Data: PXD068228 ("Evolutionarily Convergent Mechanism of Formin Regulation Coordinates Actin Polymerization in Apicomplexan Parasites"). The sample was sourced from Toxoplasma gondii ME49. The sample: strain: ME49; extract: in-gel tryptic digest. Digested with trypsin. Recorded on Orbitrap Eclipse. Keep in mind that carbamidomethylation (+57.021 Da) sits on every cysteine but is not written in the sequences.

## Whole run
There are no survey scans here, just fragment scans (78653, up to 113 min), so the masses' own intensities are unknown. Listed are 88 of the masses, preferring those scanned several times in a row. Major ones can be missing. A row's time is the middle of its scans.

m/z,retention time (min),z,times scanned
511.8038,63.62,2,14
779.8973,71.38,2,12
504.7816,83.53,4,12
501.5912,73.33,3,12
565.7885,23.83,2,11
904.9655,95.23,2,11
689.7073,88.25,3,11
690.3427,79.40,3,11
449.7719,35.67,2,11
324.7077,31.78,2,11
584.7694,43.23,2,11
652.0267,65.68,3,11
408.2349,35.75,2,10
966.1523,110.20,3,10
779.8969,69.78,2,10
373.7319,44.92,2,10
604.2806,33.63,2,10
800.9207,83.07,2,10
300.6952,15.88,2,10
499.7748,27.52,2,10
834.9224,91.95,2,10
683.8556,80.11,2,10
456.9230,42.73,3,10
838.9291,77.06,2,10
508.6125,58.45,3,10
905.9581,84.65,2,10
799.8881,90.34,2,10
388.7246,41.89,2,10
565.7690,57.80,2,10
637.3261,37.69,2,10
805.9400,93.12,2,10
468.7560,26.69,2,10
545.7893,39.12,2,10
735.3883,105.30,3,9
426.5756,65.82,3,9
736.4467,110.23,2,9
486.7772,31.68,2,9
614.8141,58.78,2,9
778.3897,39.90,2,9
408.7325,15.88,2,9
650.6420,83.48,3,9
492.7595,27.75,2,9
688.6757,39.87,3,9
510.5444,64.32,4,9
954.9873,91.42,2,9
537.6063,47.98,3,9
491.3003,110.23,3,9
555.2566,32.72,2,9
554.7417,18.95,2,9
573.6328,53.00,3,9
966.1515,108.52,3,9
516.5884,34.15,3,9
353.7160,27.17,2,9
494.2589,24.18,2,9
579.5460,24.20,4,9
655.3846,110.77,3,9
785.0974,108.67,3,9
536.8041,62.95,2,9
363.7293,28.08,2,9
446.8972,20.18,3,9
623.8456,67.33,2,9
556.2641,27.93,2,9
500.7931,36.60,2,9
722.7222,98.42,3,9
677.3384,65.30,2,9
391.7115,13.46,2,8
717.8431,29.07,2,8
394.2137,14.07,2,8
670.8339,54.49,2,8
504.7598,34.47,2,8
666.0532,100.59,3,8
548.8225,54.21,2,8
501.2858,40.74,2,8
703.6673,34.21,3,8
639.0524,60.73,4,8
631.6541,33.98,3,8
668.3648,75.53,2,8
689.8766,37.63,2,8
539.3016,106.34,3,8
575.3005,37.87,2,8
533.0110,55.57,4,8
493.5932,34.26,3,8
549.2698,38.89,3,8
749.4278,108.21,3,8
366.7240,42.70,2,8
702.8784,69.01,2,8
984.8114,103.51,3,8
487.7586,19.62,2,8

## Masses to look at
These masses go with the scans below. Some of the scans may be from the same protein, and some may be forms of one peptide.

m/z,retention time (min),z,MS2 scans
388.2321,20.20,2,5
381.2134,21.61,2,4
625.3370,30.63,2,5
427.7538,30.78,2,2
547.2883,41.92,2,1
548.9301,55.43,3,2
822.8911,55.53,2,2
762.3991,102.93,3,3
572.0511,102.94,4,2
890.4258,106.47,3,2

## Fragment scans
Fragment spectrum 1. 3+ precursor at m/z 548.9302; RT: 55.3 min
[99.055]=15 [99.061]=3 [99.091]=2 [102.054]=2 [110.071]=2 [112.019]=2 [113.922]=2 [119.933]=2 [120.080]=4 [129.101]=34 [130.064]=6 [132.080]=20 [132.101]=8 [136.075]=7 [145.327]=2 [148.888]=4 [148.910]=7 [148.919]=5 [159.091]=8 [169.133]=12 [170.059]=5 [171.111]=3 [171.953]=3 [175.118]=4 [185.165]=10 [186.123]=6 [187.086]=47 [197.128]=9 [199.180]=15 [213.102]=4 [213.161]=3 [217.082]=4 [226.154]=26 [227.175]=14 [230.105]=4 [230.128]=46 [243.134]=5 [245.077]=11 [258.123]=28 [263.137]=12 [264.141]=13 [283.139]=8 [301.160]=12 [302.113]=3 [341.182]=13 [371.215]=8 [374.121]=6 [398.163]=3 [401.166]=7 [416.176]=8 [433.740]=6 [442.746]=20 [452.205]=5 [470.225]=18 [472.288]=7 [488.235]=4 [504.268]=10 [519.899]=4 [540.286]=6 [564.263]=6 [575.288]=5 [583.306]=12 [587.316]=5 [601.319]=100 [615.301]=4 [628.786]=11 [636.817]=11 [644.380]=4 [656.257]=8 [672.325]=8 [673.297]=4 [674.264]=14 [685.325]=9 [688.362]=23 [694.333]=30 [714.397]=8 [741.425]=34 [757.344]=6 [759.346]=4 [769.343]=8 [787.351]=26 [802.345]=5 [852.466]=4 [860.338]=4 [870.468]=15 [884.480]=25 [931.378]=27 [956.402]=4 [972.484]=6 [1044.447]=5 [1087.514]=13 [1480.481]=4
Leading candidate: AWDGKDEELPKDEL, secure, 99%
Annotation:
102.054	Imm-E
132.101	y1
159.091	Imm-W
230.128	a2
243.134	y2-H2O
258.123	b2
301.160	y5^2
341.182	PKD internal
374.121	DEE internal
416.176	DGKD internal
470.225	PKDE internal
504.268	y4
583.306	y5-H2O
601.319	y5
636.817	y11^2
656.257	b6-NH3
673.297	b6
685.325	y12-H2O^2
694.333	y12^2
714.397	y6
757.344	b13^2
802.345	b7
931.378	b8
972.484	y8
1044.447	b9
1087.514	y9

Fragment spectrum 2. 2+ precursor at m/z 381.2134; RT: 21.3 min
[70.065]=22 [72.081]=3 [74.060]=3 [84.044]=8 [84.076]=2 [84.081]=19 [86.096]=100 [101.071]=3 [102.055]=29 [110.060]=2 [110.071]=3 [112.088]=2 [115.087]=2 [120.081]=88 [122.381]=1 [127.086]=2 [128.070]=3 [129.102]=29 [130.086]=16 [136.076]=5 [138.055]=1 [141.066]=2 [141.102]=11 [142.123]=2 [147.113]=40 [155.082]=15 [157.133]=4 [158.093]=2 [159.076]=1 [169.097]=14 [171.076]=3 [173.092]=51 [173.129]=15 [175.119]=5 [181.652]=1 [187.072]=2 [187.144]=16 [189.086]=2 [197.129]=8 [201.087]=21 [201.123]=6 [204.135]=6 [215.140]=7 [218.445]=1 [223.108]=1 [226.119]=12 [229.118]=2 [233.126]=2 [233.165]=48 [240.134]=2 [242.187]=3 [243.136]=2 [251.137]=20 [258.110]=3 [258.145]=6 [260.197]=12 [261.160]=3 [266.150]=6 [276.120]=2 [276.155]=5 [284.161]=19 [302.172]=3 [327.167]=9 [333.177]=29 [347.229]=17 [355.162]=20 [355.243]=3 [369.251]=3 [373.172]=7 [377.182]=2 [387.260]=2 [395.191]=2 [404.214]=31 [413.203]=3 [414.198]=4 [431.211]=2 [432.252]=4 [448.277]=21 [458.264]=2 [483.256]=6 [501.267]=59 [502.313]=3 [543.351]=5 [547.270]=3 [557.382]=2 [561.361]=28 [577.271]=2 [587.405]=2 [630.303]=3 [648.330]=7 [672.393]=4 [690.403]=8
Leading candidate: LFPAGEK, secure, 99%
Annotation:
70.065	Imm-P
84.044	Imm-E-H2O
84.081	Imm-K-NH3
86.096	Imm-L/I
102.055	Imm-E
120.081	Imm-F
129.102	y1-H2O
130.086	y1-NH3
141.102	PA-CO internal
147.113	y1
159.076	GE-CO internal
169.097	PA internal
187.072	GE internal
226.119	PAG internal
233.165	a2
251.137	y5^2
258.110	AGE internal
258.145	y2-H2O
261.160	b2
276.155	y2
333.177	y3
355.162	PAGE internal
404.214	y4
483.256	y5-H2O
501.267	y5
648.330	y6
Further peaks fit a co-eluting peptide: AELTSLK, charge 2, m/z 381.22; its peaks: b2 201.087, y2 260.197, y3 347.229, y4 448.277, y5 561.361, y6 690.403

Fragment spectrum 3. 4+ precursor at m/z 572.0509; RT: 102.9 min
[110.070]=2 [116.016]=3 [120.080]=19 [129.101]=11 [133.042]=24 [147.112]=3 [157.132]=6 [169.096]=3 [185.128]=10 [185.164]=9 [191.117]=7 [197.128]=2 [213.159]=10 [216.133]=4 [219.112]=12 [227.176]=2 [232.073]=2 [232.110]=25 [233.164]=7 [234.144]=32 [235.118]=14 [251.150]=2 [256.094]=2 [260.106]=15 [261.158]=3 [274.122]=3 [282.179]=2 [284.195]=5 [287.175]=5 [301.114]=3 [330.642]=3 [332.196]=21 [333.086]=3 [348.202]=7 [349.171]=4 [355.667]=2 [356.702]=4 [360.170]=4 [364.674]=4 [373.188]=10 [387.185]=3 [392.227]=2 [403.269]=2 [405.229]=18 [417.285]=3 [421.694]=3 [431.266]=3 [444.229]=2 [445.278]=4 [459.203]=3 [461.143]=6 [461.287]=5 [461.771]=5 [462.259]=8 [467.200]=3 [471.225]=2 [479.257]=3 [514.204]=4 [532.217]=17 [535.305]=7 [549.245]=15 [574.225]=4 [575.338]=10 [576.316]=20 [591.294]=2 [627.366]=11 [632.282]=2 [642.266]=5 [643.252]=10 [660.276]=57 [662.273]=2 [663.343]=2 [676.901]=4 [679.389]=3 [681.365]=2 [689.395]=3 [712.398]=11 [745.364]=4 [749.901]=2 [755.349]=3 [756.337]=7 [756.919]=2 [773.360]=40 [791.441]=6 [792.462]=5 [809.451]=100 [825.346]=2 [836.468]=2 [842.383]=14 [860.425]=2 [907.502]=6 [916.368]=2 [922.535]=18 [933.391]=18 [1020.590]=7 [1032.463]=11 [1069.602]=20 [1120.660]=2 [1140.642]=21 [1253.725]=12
Leading candidate: KACGDQLCVLAFLPHILDSK, secure, 99%
Annotation:
110.070	Imm-H
120.080	Imm-F
129.101	y1-H2O
133.042	Imm-C(cam)
147.112	y1
157.132	LA-CO internal
185.128	LA internal
185.164	VL-CO internal
191.117	AF-CO internal
213.159	VL internal
216.133	y2-H2O
219.112	AF internal
227.176	IL internal
232.073	AC internal
232.110	CV-CO internal
233.164	FL-CO internal
234.144	y2
235.118	PH internal
251.150	HI internal
260.106	CV internal
261.158	FL internal
274.122	LC internal
284.195	VLA internal
301.114	GDQ internal
330.642	b6^2
332.196	LAF internal
333.086	CGD internal
348.202	LPH internal
349.171	y3
356.702	y6^2
360.170	b3
373.188	LCV internal
387.185	b7^2
405.229	y7^2
431.266	VLAF internal
444.229	CVLA internal
445.278	LAFL internal
461.143	CGDQ internal
461.287	LPHI internal
461.771	y8^2
462.259	y4
467.200	b8^2
479.257	HILD internal
514.204	b5-H2O
532.217	b5
535.305	y9^2
575.338	y5
576.316	PHILD internal
627.366	y11^2
632.282	a6
642.266	b6-H2O
643.252	b6-NH3
660.276	b6
663.343	PHILDS internal
676.901	y12^2
712.398	y6
745.364	a7
755.349	b7-H2O
756.337	b7-NH3
756.919	y13^2
773.360	b7
791.441	y7-H2O
809.451	y7
916.368	b8-NH3
922.535	y8
933.391	b8
1032.463	b9
1069.602	y9
1140.642	y10
1253.725	y11

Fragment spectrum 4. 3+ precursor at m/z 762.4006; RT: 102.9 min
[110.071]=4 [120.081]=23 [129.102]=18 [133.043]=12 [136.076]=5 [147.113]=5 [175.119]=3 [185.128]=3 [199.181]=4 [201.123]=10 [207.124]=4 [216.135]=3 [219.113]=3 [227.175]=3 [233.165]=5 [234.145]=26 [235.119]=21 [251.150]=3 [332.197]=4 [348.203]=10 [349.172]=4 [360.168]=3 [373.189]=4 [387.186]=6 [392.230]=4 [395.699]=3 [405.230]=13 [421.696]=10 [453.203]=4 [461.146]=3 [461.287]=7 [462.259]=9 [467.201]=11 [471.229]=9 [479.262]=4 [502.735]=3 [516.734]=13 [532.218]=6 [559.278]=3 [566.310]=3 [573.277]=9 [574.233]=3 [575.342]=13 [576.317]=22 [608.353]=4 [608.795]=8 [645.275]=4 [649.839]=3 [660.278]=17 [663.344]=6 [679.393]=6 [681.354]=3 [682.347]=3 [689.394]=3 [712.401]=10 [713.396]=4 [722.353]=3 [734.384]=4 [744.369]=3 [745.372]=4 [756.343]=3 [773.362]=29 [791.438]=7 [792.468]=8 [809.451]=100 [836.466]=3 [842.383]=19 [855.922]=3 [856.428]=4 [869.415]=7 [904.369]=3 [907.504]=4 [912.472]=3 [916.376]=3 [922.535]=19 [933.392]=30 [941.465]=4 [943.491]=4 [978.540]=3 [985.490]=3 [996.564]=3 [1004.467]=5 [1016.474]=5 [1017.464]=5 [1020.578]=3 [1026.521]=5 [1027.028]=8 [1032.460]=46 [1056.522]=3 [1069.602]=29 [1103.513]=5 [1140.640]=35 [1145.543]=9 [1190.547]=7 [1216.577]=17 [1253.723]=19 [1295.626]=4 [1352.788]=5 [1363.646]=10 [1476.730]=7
Same neutral mass as scan 3, at another charge and at about the same time. Shared peaks include scan 3's y5, y6, y7, y7^2, y8, y9, y10 and y11.
Leading candidate: KACGDQLCVLAFLPHILDSK, secure, 99%
Annotation:
110.071	Imm-H
120.081	Imm-F
129.102	y1-H2O
133.043	Imm-C(cam)
147.113	y1
185.128	LA internal
199.181	IL-CO internal
207.124	PH-CO internal
216.135	y2-H2O
219.113	AF internal
227.175	IL internal
234.145	y2
235.119	PH internal
251.150	HI internal
332.197	LAF internal
348.203	LPH internal
349.172	y3
360.168	b3
373.189	LCV internal
387.186	b7^2
405.230	y7^2
461.146	CGDQ internal
461.287	LPHI internal
462.259	y4
467.201	b8^2
479.262	HILD internal
516.734	b9^2
532.218	b5
573.277	b10^2
575.342	y5
576.317	PHILD internal
608.795	b11^2
660.278	b6
663.344	PHILDS internal
712.401	y6
773.362	b7
791.438	y7-H2O
809.451	y7
855.922	b15^2
856.428	b15^2 M+1
912.472	b16^2
922.535	y8
933.392	b8
1004.467	a9
1026.521	b18^2
1027.028	b18^2 M+1
1032.460	b9
1069.602	y9
1140.640	y10
1145.543	b10
1216.577	b11
1253.723	y11
1352.788	y12
1363.646	b12
1476.730	b13

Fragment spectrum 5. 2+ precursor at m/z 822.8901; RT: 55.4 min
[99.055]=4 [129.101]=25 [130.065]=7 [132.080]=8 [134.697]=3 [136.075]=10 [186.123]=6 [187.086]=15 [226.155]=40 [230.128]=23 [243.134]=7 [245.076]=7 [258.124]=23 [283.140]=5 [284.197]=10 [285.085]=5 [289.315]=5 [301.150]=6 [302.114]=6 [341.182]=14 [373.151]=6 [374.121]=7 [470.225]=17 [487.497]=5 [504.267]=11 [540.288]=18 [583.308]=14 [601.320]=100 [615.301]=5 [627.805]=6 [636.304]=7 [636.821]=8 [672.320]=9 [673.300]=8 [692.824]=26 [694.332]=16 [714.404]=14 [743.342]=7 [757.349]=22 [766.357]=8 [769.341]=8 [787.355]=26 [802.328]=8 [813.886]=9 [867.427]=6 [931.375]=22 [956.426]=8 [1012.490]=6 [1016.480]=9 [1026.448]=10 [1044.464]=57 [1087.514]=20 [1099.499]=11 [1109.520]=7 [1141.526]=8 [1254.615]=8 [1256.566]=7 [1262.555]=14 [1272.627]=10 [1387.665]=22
Same neutral mass as scan 1, in a different charge state and at about the same time. Recurring here: that scan's b9, b13^2, y4, y5, y6, y9, y11^2 and y12^2.
Leading candidate: AWDGKDEELPKDEL, secure, 99%
Annotation:
186.123	GK internal
226.155	PK internal
230.128	a2
243.134	y2-H2O
245.076	DE internal
258.124	b2
301.150	DGK internal
302.114	WD internal
341.182	PKD internal
373.151	b3
374.121	DEE internal
470.225	PKDE internal
504.267	y4
583.308	y5-H2O
601.320	y5
627.805	y11-H2O^2
636.821	y11^2
673.300	b6
692.824	b12^2
694.332	y12^2
714.404	y6
757.349	b13^2
802.328	b7
813.886	parent-H2O^2
931.375	b8
1026.448	b9-H2O
1044.464	b9
1087.514	y9
1141.526	b10
1254.615	y11-H2O
1272.627	y11
1387.665	y12

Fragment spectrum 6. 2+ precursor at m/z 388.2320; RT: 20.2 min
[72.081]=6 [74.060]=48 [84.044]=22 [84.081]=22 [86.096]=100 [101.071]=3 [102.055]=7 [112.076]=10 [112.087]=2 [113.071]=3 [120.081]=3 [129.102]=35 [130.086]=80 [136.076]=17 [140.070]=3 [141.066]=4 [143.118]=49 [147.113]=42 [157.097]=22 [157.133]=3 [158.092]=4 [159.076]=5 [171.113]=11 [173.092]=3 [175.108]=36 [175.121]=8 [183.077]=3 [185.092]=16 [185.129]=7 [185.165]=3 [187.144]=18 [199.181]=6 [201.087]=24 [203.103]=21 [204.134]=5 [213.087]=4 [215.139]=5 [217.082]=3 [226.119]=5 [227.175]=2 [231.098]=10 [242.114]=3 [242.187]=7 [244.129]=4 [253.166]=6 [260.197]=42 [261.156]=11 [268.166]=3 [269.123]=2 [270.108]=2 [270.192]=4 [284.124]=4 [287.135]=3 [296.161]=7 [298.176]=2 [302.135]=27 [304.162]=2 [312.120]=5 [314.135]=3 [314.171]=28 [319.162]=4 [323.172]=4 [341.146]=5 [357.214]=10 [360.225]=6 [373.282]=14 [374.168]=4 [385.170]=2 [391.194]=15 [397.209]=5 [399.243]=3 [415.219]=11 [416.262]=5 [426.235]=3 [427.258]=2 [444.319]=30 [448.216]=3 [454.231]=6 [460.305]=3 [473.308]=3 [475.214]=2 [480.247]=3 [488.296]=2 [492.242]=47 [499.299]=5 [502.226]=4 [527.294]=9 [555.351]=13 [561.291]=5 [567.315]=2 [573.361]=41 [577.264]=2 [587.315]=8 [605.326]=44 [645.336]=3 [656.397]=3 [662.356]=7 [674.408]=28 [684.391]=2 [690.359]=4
Leading candidate: TTEALLK, secure, 99%
Annotation:
74.060	a1
84.044	Imm-E-H2O
84.081	Imm-K-NH3
86.096	Imm-L/I
102.055	Imm-E
129.102	y1-H2O
130.086	y1-NH3
147.113	y1
157.133	AL-CO internal
173.092	EA-CO internal
175.108	a2
183.077	EA-H2O internal
185.092	b2-H2O
185.129	AL internal
199.181	LL-CO internal
201.087	EA internal
203.103	b2
213.087	TE-H2O internal
227.175	LL internal
231.098	TE internal
242.187	y2-H2O
260.197	y2
284.124	TEA-H2O internal
296.161	EAL-H2O internal
302.135	TEA internal
314.135	b3-H2O
314.171	EAL internal
373.282	y3
385.170	b4-H2O
415.219	TEAL internal
427.258	EALL internal
444.319	y4
555.351	y5-H2O
573.361	y5
656.397	y6-H2O
674.408	y6
Further peaks fit a co-eluting peptide: LREQYLVNK, charge 3, m/z 388.22; its peaks: y2 261.156, b2 270.192, y3 360.225, y4 473.308, b4 527.294, b5 690.359

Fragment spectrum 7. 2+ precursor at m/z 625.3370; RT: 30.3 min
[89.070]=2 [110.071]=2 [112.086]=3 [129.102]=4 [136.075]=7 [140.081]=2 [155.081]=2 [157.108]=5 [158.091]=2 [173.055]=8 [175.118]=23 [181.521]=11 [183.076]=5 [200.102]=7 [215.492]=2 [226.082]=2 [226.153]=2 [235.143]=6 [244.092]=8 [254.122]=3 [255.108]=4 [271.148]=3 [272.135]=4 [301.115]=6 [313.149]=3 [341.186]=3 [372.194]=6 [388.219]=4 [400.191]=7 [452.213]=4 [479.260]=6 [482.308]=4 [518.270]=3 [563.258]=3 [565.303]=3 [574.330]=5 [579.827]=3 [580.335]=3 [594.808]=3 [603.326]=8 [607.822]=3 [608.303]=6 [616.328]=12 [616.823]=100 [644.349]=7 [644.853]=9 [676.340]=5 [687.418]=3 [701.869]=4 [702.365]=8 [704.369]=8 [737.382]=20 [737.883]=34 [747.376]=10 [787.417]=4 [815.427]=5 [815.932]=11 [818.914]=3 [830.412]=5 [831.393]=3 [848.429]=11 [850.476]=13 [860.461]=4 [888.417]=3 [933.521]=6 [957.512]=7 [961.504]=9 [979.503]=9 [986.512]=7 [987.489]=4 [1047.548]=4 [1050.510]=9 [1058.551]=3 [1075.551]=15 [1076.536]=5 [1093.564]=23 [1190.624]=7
Leading candidate: RNEYLATLNR, secure, 99%
Annotation:
112.086	Imm-R-NH3
136.075	Imm-Y
157.108	y1-H2O
158.091	y1-NH3
175.118	y1
226.082	NE-H2O internal
244.092	NE internal
254.122	b2-NH3
271.148	b2
272.135	y2-NH3
372.194	a3
400.191	b3
563.258	b4
574.330	y5
616.328	parent-H2O^2
616.823	parent-NH3^2
676.340	b5
687.418	y6
747.376	b6
830.412	b7-H2O
831.393	b7-NH3
848.429	b7
850.476	y7
961.504	b8
979.503	y8
1075.551	b9
1076.536	y9-NH3
1093.564	y9

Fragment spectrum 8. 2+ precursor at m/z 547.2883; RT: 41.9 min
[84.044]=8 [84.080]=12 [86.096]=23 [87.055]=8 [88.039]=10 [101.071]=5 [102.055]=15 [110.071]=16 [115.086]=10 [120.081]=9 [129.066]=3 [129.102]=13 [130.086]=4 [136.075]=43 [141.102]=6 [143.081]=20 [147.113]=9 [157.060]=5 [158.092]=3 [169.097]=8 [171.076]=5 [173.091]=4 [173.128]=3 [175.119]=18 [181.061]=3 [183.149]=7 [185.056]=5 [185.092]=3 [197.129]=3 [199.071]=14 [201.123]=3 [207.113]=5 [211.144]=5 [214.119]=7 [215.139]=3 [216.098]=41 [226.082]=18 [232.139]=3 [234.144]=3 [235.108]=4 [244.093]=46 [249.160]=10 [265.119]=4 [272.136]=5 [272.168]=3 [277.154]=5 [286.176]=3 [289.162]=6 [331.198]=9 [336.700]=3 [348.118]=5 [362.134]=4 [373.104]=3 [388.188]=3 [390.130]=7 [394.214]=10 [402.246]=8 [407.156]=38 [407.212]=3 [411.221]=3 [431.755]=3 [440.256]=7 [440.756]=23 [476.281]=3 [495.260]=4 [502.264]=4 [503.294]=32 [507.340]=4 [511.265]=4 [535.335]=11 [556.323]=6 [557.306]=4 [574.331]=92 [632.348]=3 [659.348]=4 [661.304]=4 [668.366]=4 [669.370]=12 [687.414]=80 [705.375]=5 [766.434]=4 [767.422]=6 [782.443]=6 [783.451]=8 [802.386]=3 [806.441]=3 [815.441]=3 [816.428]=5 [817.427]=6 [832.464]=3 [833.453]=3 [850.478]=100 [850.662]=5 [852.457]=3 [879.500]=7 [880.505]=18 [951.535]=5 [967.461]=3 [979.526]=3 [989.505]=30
Compared with scan 7, the neutral mass is about 156.10 Da lighter. Recurring here: that scan's y1, y5, y6 and y7. Shifted by that mass: that scan's b3 to 244.093 (b2 here), b4 to 407.156 (b3 here).
Leading candidate: NEYLATLNR, secure, 99%
Annotation:
84.044	Imm-E-H2O
86.096	Imm-L/I
87.055	a1
102.055	Imm-E
136.075	Imm-Y
158.092	y1-NH3
173.091	AT internal
175.119	y1
197.129	TL-H2O internal
215.139	TL internal
216.098	a2
226.082	b2-H2O
244.093	b2
249.160	YL-CO internal
272.136	y2-NH3
277.154	YL internal
286.176	LAT internal
289.162	y2
390.130	b3-NH3
402.246	y3
407.156	b3
503.294	y4
556.323	y5-H2O
557.306	y5-NH3
574.331	y5
687.414	y6
832.464	y7-H2O
833.453	y7-NH3
850.478	y7
979.526	y8

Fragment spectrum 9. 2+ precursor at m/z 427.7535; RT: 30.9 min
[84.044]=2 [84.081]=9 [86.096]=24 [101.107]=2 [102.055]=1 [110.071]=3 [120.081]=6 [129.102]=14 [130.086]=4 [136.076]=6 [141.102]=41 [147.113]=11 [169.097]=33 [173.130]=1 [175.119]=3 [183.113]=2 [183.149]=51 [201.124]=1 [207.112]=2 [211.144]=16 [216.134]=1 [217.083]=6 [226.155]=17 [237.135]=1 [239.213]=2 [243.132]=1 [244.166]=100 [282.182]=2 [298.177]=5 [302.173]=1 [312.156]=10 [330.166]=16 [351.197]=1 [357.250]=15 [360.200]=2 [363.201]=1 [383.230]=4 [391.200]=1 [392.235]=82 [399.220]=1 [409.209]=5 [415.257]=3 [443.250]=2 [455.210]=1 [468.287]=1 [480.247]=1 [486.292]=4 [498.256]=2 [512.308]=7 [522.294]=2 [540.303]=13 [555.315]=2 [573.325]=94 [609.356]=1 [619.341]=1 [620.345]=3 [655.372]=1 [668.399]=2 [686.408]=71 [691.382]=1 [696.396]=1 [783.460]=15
Leading candidate: APISELPK, secure, 99%
Annotation:
84.044	Imm-E-H2O
84.081	Imm-K-NH3
86.096	Imm-L/I
101.107	Imm-K
102.055	Imm-E
129.102	y1-H2O
130.086	y1-NH3
141.102	a2
147.113	y1
169.097	b2
173.130	IS-CO internal
183.113	IS-H2O internal
183.149	PI-CO internal
201.124	IS internal
211.144	PI internal
217.083	SE internal
226.155	y2-H2O
243.132	EL internal
244.166	y2
282.182	b3
298.177	PIS internal
312.156	ISE-H2O internal
330.166	ISE internal
357.250	y3
383.230	y7-H2O^2
392.235	y7^2
443.250	ISEL internal
480.247	b5-H2O
486.292	y4
498.256	b5
540.303	PISEL internal
555.315	y5-H2O
573.325	y5
668.399	y6-H2O
686.408	y6
783.460	y7

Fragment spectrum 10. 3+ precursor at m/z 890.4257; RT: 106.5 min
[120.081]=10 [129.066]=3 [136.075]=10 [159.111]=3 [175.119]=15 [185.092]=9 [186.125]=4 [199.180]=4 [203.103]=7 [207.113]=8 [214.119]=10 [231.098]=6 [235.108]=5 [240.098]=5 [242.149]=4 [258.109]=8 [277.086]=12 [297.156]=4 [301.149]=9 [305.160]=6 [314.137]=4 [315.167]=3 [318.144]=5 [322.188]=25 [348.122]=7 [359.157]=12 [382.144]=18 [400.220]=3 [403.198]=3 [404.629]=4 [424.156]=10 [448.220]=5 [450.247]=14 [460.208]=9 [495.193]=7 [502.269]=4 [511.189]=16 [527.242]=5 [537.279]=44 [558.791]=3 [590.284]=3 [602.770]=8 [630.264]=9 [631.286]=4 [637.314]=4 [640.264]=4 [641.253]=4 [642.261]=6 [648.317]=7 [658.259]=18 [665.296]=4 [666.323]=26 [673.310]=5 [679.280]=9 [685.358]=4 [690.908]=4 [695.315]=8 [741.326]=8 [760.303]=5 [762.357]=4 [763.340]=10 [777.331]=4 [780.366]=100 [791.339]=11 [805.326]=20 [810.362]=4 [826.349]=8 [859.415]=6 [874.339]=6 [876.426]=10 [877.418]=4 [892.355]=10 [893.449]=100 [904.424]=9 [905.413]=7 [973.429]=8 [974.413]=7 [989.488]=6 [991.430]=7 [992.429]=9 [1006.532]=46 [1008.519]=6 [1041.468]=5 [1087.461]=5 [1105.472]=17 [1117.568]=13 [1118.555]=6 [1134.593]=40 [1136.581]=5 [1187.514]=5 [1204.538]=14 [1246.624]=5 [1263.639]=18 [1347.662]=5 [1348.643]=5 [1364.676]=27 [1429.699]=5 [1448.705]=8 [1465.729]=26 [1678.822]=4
Leading candidate: YAM[Oxidation]EFFSVNVTTEQLLNESQFR, secure, 99%
Annotation:
120.081	Imm-F
136.075	Imm-Y
175.119	y1
185.092	TT-H2O internal
186.125	VN-CO internal
203.103	TT internal
207.113	a2
214.119	VN internal
231.098	TE internal
235.108	b2
240.098	EQ-H2O internal
242.149	QL internal
258.109	EQ internal
277.086	M[Oxidation]E internal
297.156	NVT-H2O internal
301.149	SVN internal
305.160	y2-NH3
315.167	NVT internal
318.144	b3-CH4SO
322.188	y2
348.122	AM[Oxidation]E internal
359.157	TEQ internal
382.144	b3
400.220	SVNV internal
424.156	M[Oxidation]EF internal
448.220	FSVN internal
450.247	y3
460.208	TTEQ internal
495.193	AM[Oxidation]EF internal
511.189	b4
537.279	y4
558.791	y9-H2O^2
630.264	a5
648.317	y5-H2O
658.259	b5
666.323	y5
741.326	b6-CH4SO
762.357	y6-H2O
763.340	y6-NH3
777.331	a6
780.366	y6
805.326	b6
874.339	b7-H2O
876.426	y7-NH3
892.355	b7
893.449	y7
991.430	b8
992.429	b8 M+1
1006.532	y8
1041.468	b9-CH4SO
1087.461	b9-H2O
1105.472	b9
1117.568	y9-NH3
1134.593	y9
1187.514	b10-NH3
1204.538	b10
1246.624	y10-NH3
1263.639	y10
1347.662	y11-NH3
1364.676	y11
1448.705	y12-NH3
1465.729	y12

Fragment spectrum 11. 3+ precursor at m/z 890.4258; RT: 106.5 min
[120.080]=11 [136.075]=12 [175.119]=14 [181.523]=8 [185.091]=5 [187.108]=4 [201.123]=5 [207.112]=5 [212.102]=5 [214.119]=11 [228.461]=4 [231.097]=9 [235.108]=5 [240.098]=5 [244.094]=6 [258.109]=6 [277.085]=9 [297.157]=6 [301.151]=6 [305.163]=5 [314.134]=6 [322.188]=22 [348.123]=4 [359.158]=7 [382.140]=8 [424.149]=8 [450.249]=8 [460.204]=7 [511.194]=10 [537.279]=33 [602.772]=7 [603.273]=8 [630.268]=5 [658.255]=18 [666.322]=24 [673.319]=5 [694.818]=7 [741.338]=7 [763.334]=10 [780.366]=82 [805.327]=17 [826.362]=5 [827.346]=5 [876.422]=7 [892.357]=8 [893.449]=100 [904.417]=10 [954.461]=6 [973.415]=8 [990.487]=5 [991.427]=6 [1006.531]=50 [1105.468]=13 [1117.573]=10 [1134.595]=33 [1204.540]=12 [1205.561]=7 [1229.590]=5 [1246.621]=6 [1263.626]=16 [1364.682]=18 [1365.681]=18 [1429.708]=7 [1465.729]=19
The same precursor as scan 10 and at about the same time. The peaks in common include that scan's y5, y6, y7, y8, y9, y10, y11 and y12.
Leading candidate: YAM[Oxidation]EFFSVNVTTEQLLNESQFR, secure, 99%
Annotation:
120.080	Imm-F
136.075	Imm-Y
175.119	y1
187.108	SV internal
201.123	VT internal
207.112	a2
214.119	VN internal
231.097	TE internal
235.108	b2
240.098	EQ-H2O internal
244.094	NE internal
258.109	EQ internal
277.085	M[Oxidation]E internal
301.151	SVN internal
305.163	y2-NH3
322.188	y2
348.123	AM[Oxidation]E internal
359.158	TEQ internal
382.140	b3
450.249	y3
460.204	TTEQ internal
537.279	y4
658.255	b5
666.322	y5
763.334	y6-NH3
780.366	y6
805.327	b6
876.422	y7-NH3
892.357	b7
893.449	y7
973.415	b8-H2O
991.427	b8
1006.531	y8
1105.468	b9
1117.573	y9-NH3
1134.595	y9
1204.540	b10
1263.626	y10
1364.682	y11
1365.681	y11 M+1
1465.729	y12

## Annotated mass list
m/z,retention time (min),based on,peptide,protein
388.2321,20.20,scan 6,TTEALLK,protein disulfide-isomerase (S8G9U7)
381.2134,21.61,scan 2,LFPAGEK,protein disulfide-isomerase (S8G9U7)
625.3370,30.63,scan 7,RNEYLATLNR,protein disulfide-isomerase (S8G9U7)
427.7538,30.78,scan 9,APISELPK,protein disulfide-isomerase (S8G9U7)
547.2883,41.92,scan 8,NEYLATLNR,protein disulfide-isomerase (S8G9U7)
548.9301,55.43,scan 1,AWDGKDEELPKDEL,protein disulfide-isomerase (S8G9U7)
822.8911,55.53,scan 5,AWDGKDEELPKDEL,protein disulfide-isomerase (S8G9U7)
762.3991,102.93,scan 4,KACGDQLCVLAFLPHILDSK,protein disulfide-isomerase (S8G9U7)
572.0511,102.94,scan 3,KACGDQLCVLAFLPHILDSK,protein disulfide-isomerase (S8G9U7)
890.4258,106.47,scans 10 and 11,YAM[Oxidation]EFFSVNVTTEQLLNESQFR,protein disulfide-isomerase (S8G9U7)

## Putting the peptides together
- Scans 1, 2, 3, 4, 5, 6, 7, 8, 9, 10 and 11: 8 peptides of protein disulfide-isomerase (TGME49_249270, S8G9U7). These scans cover residues 367-373, 386-434, 438-447, 517-524 and 534-547 of its 547 residues.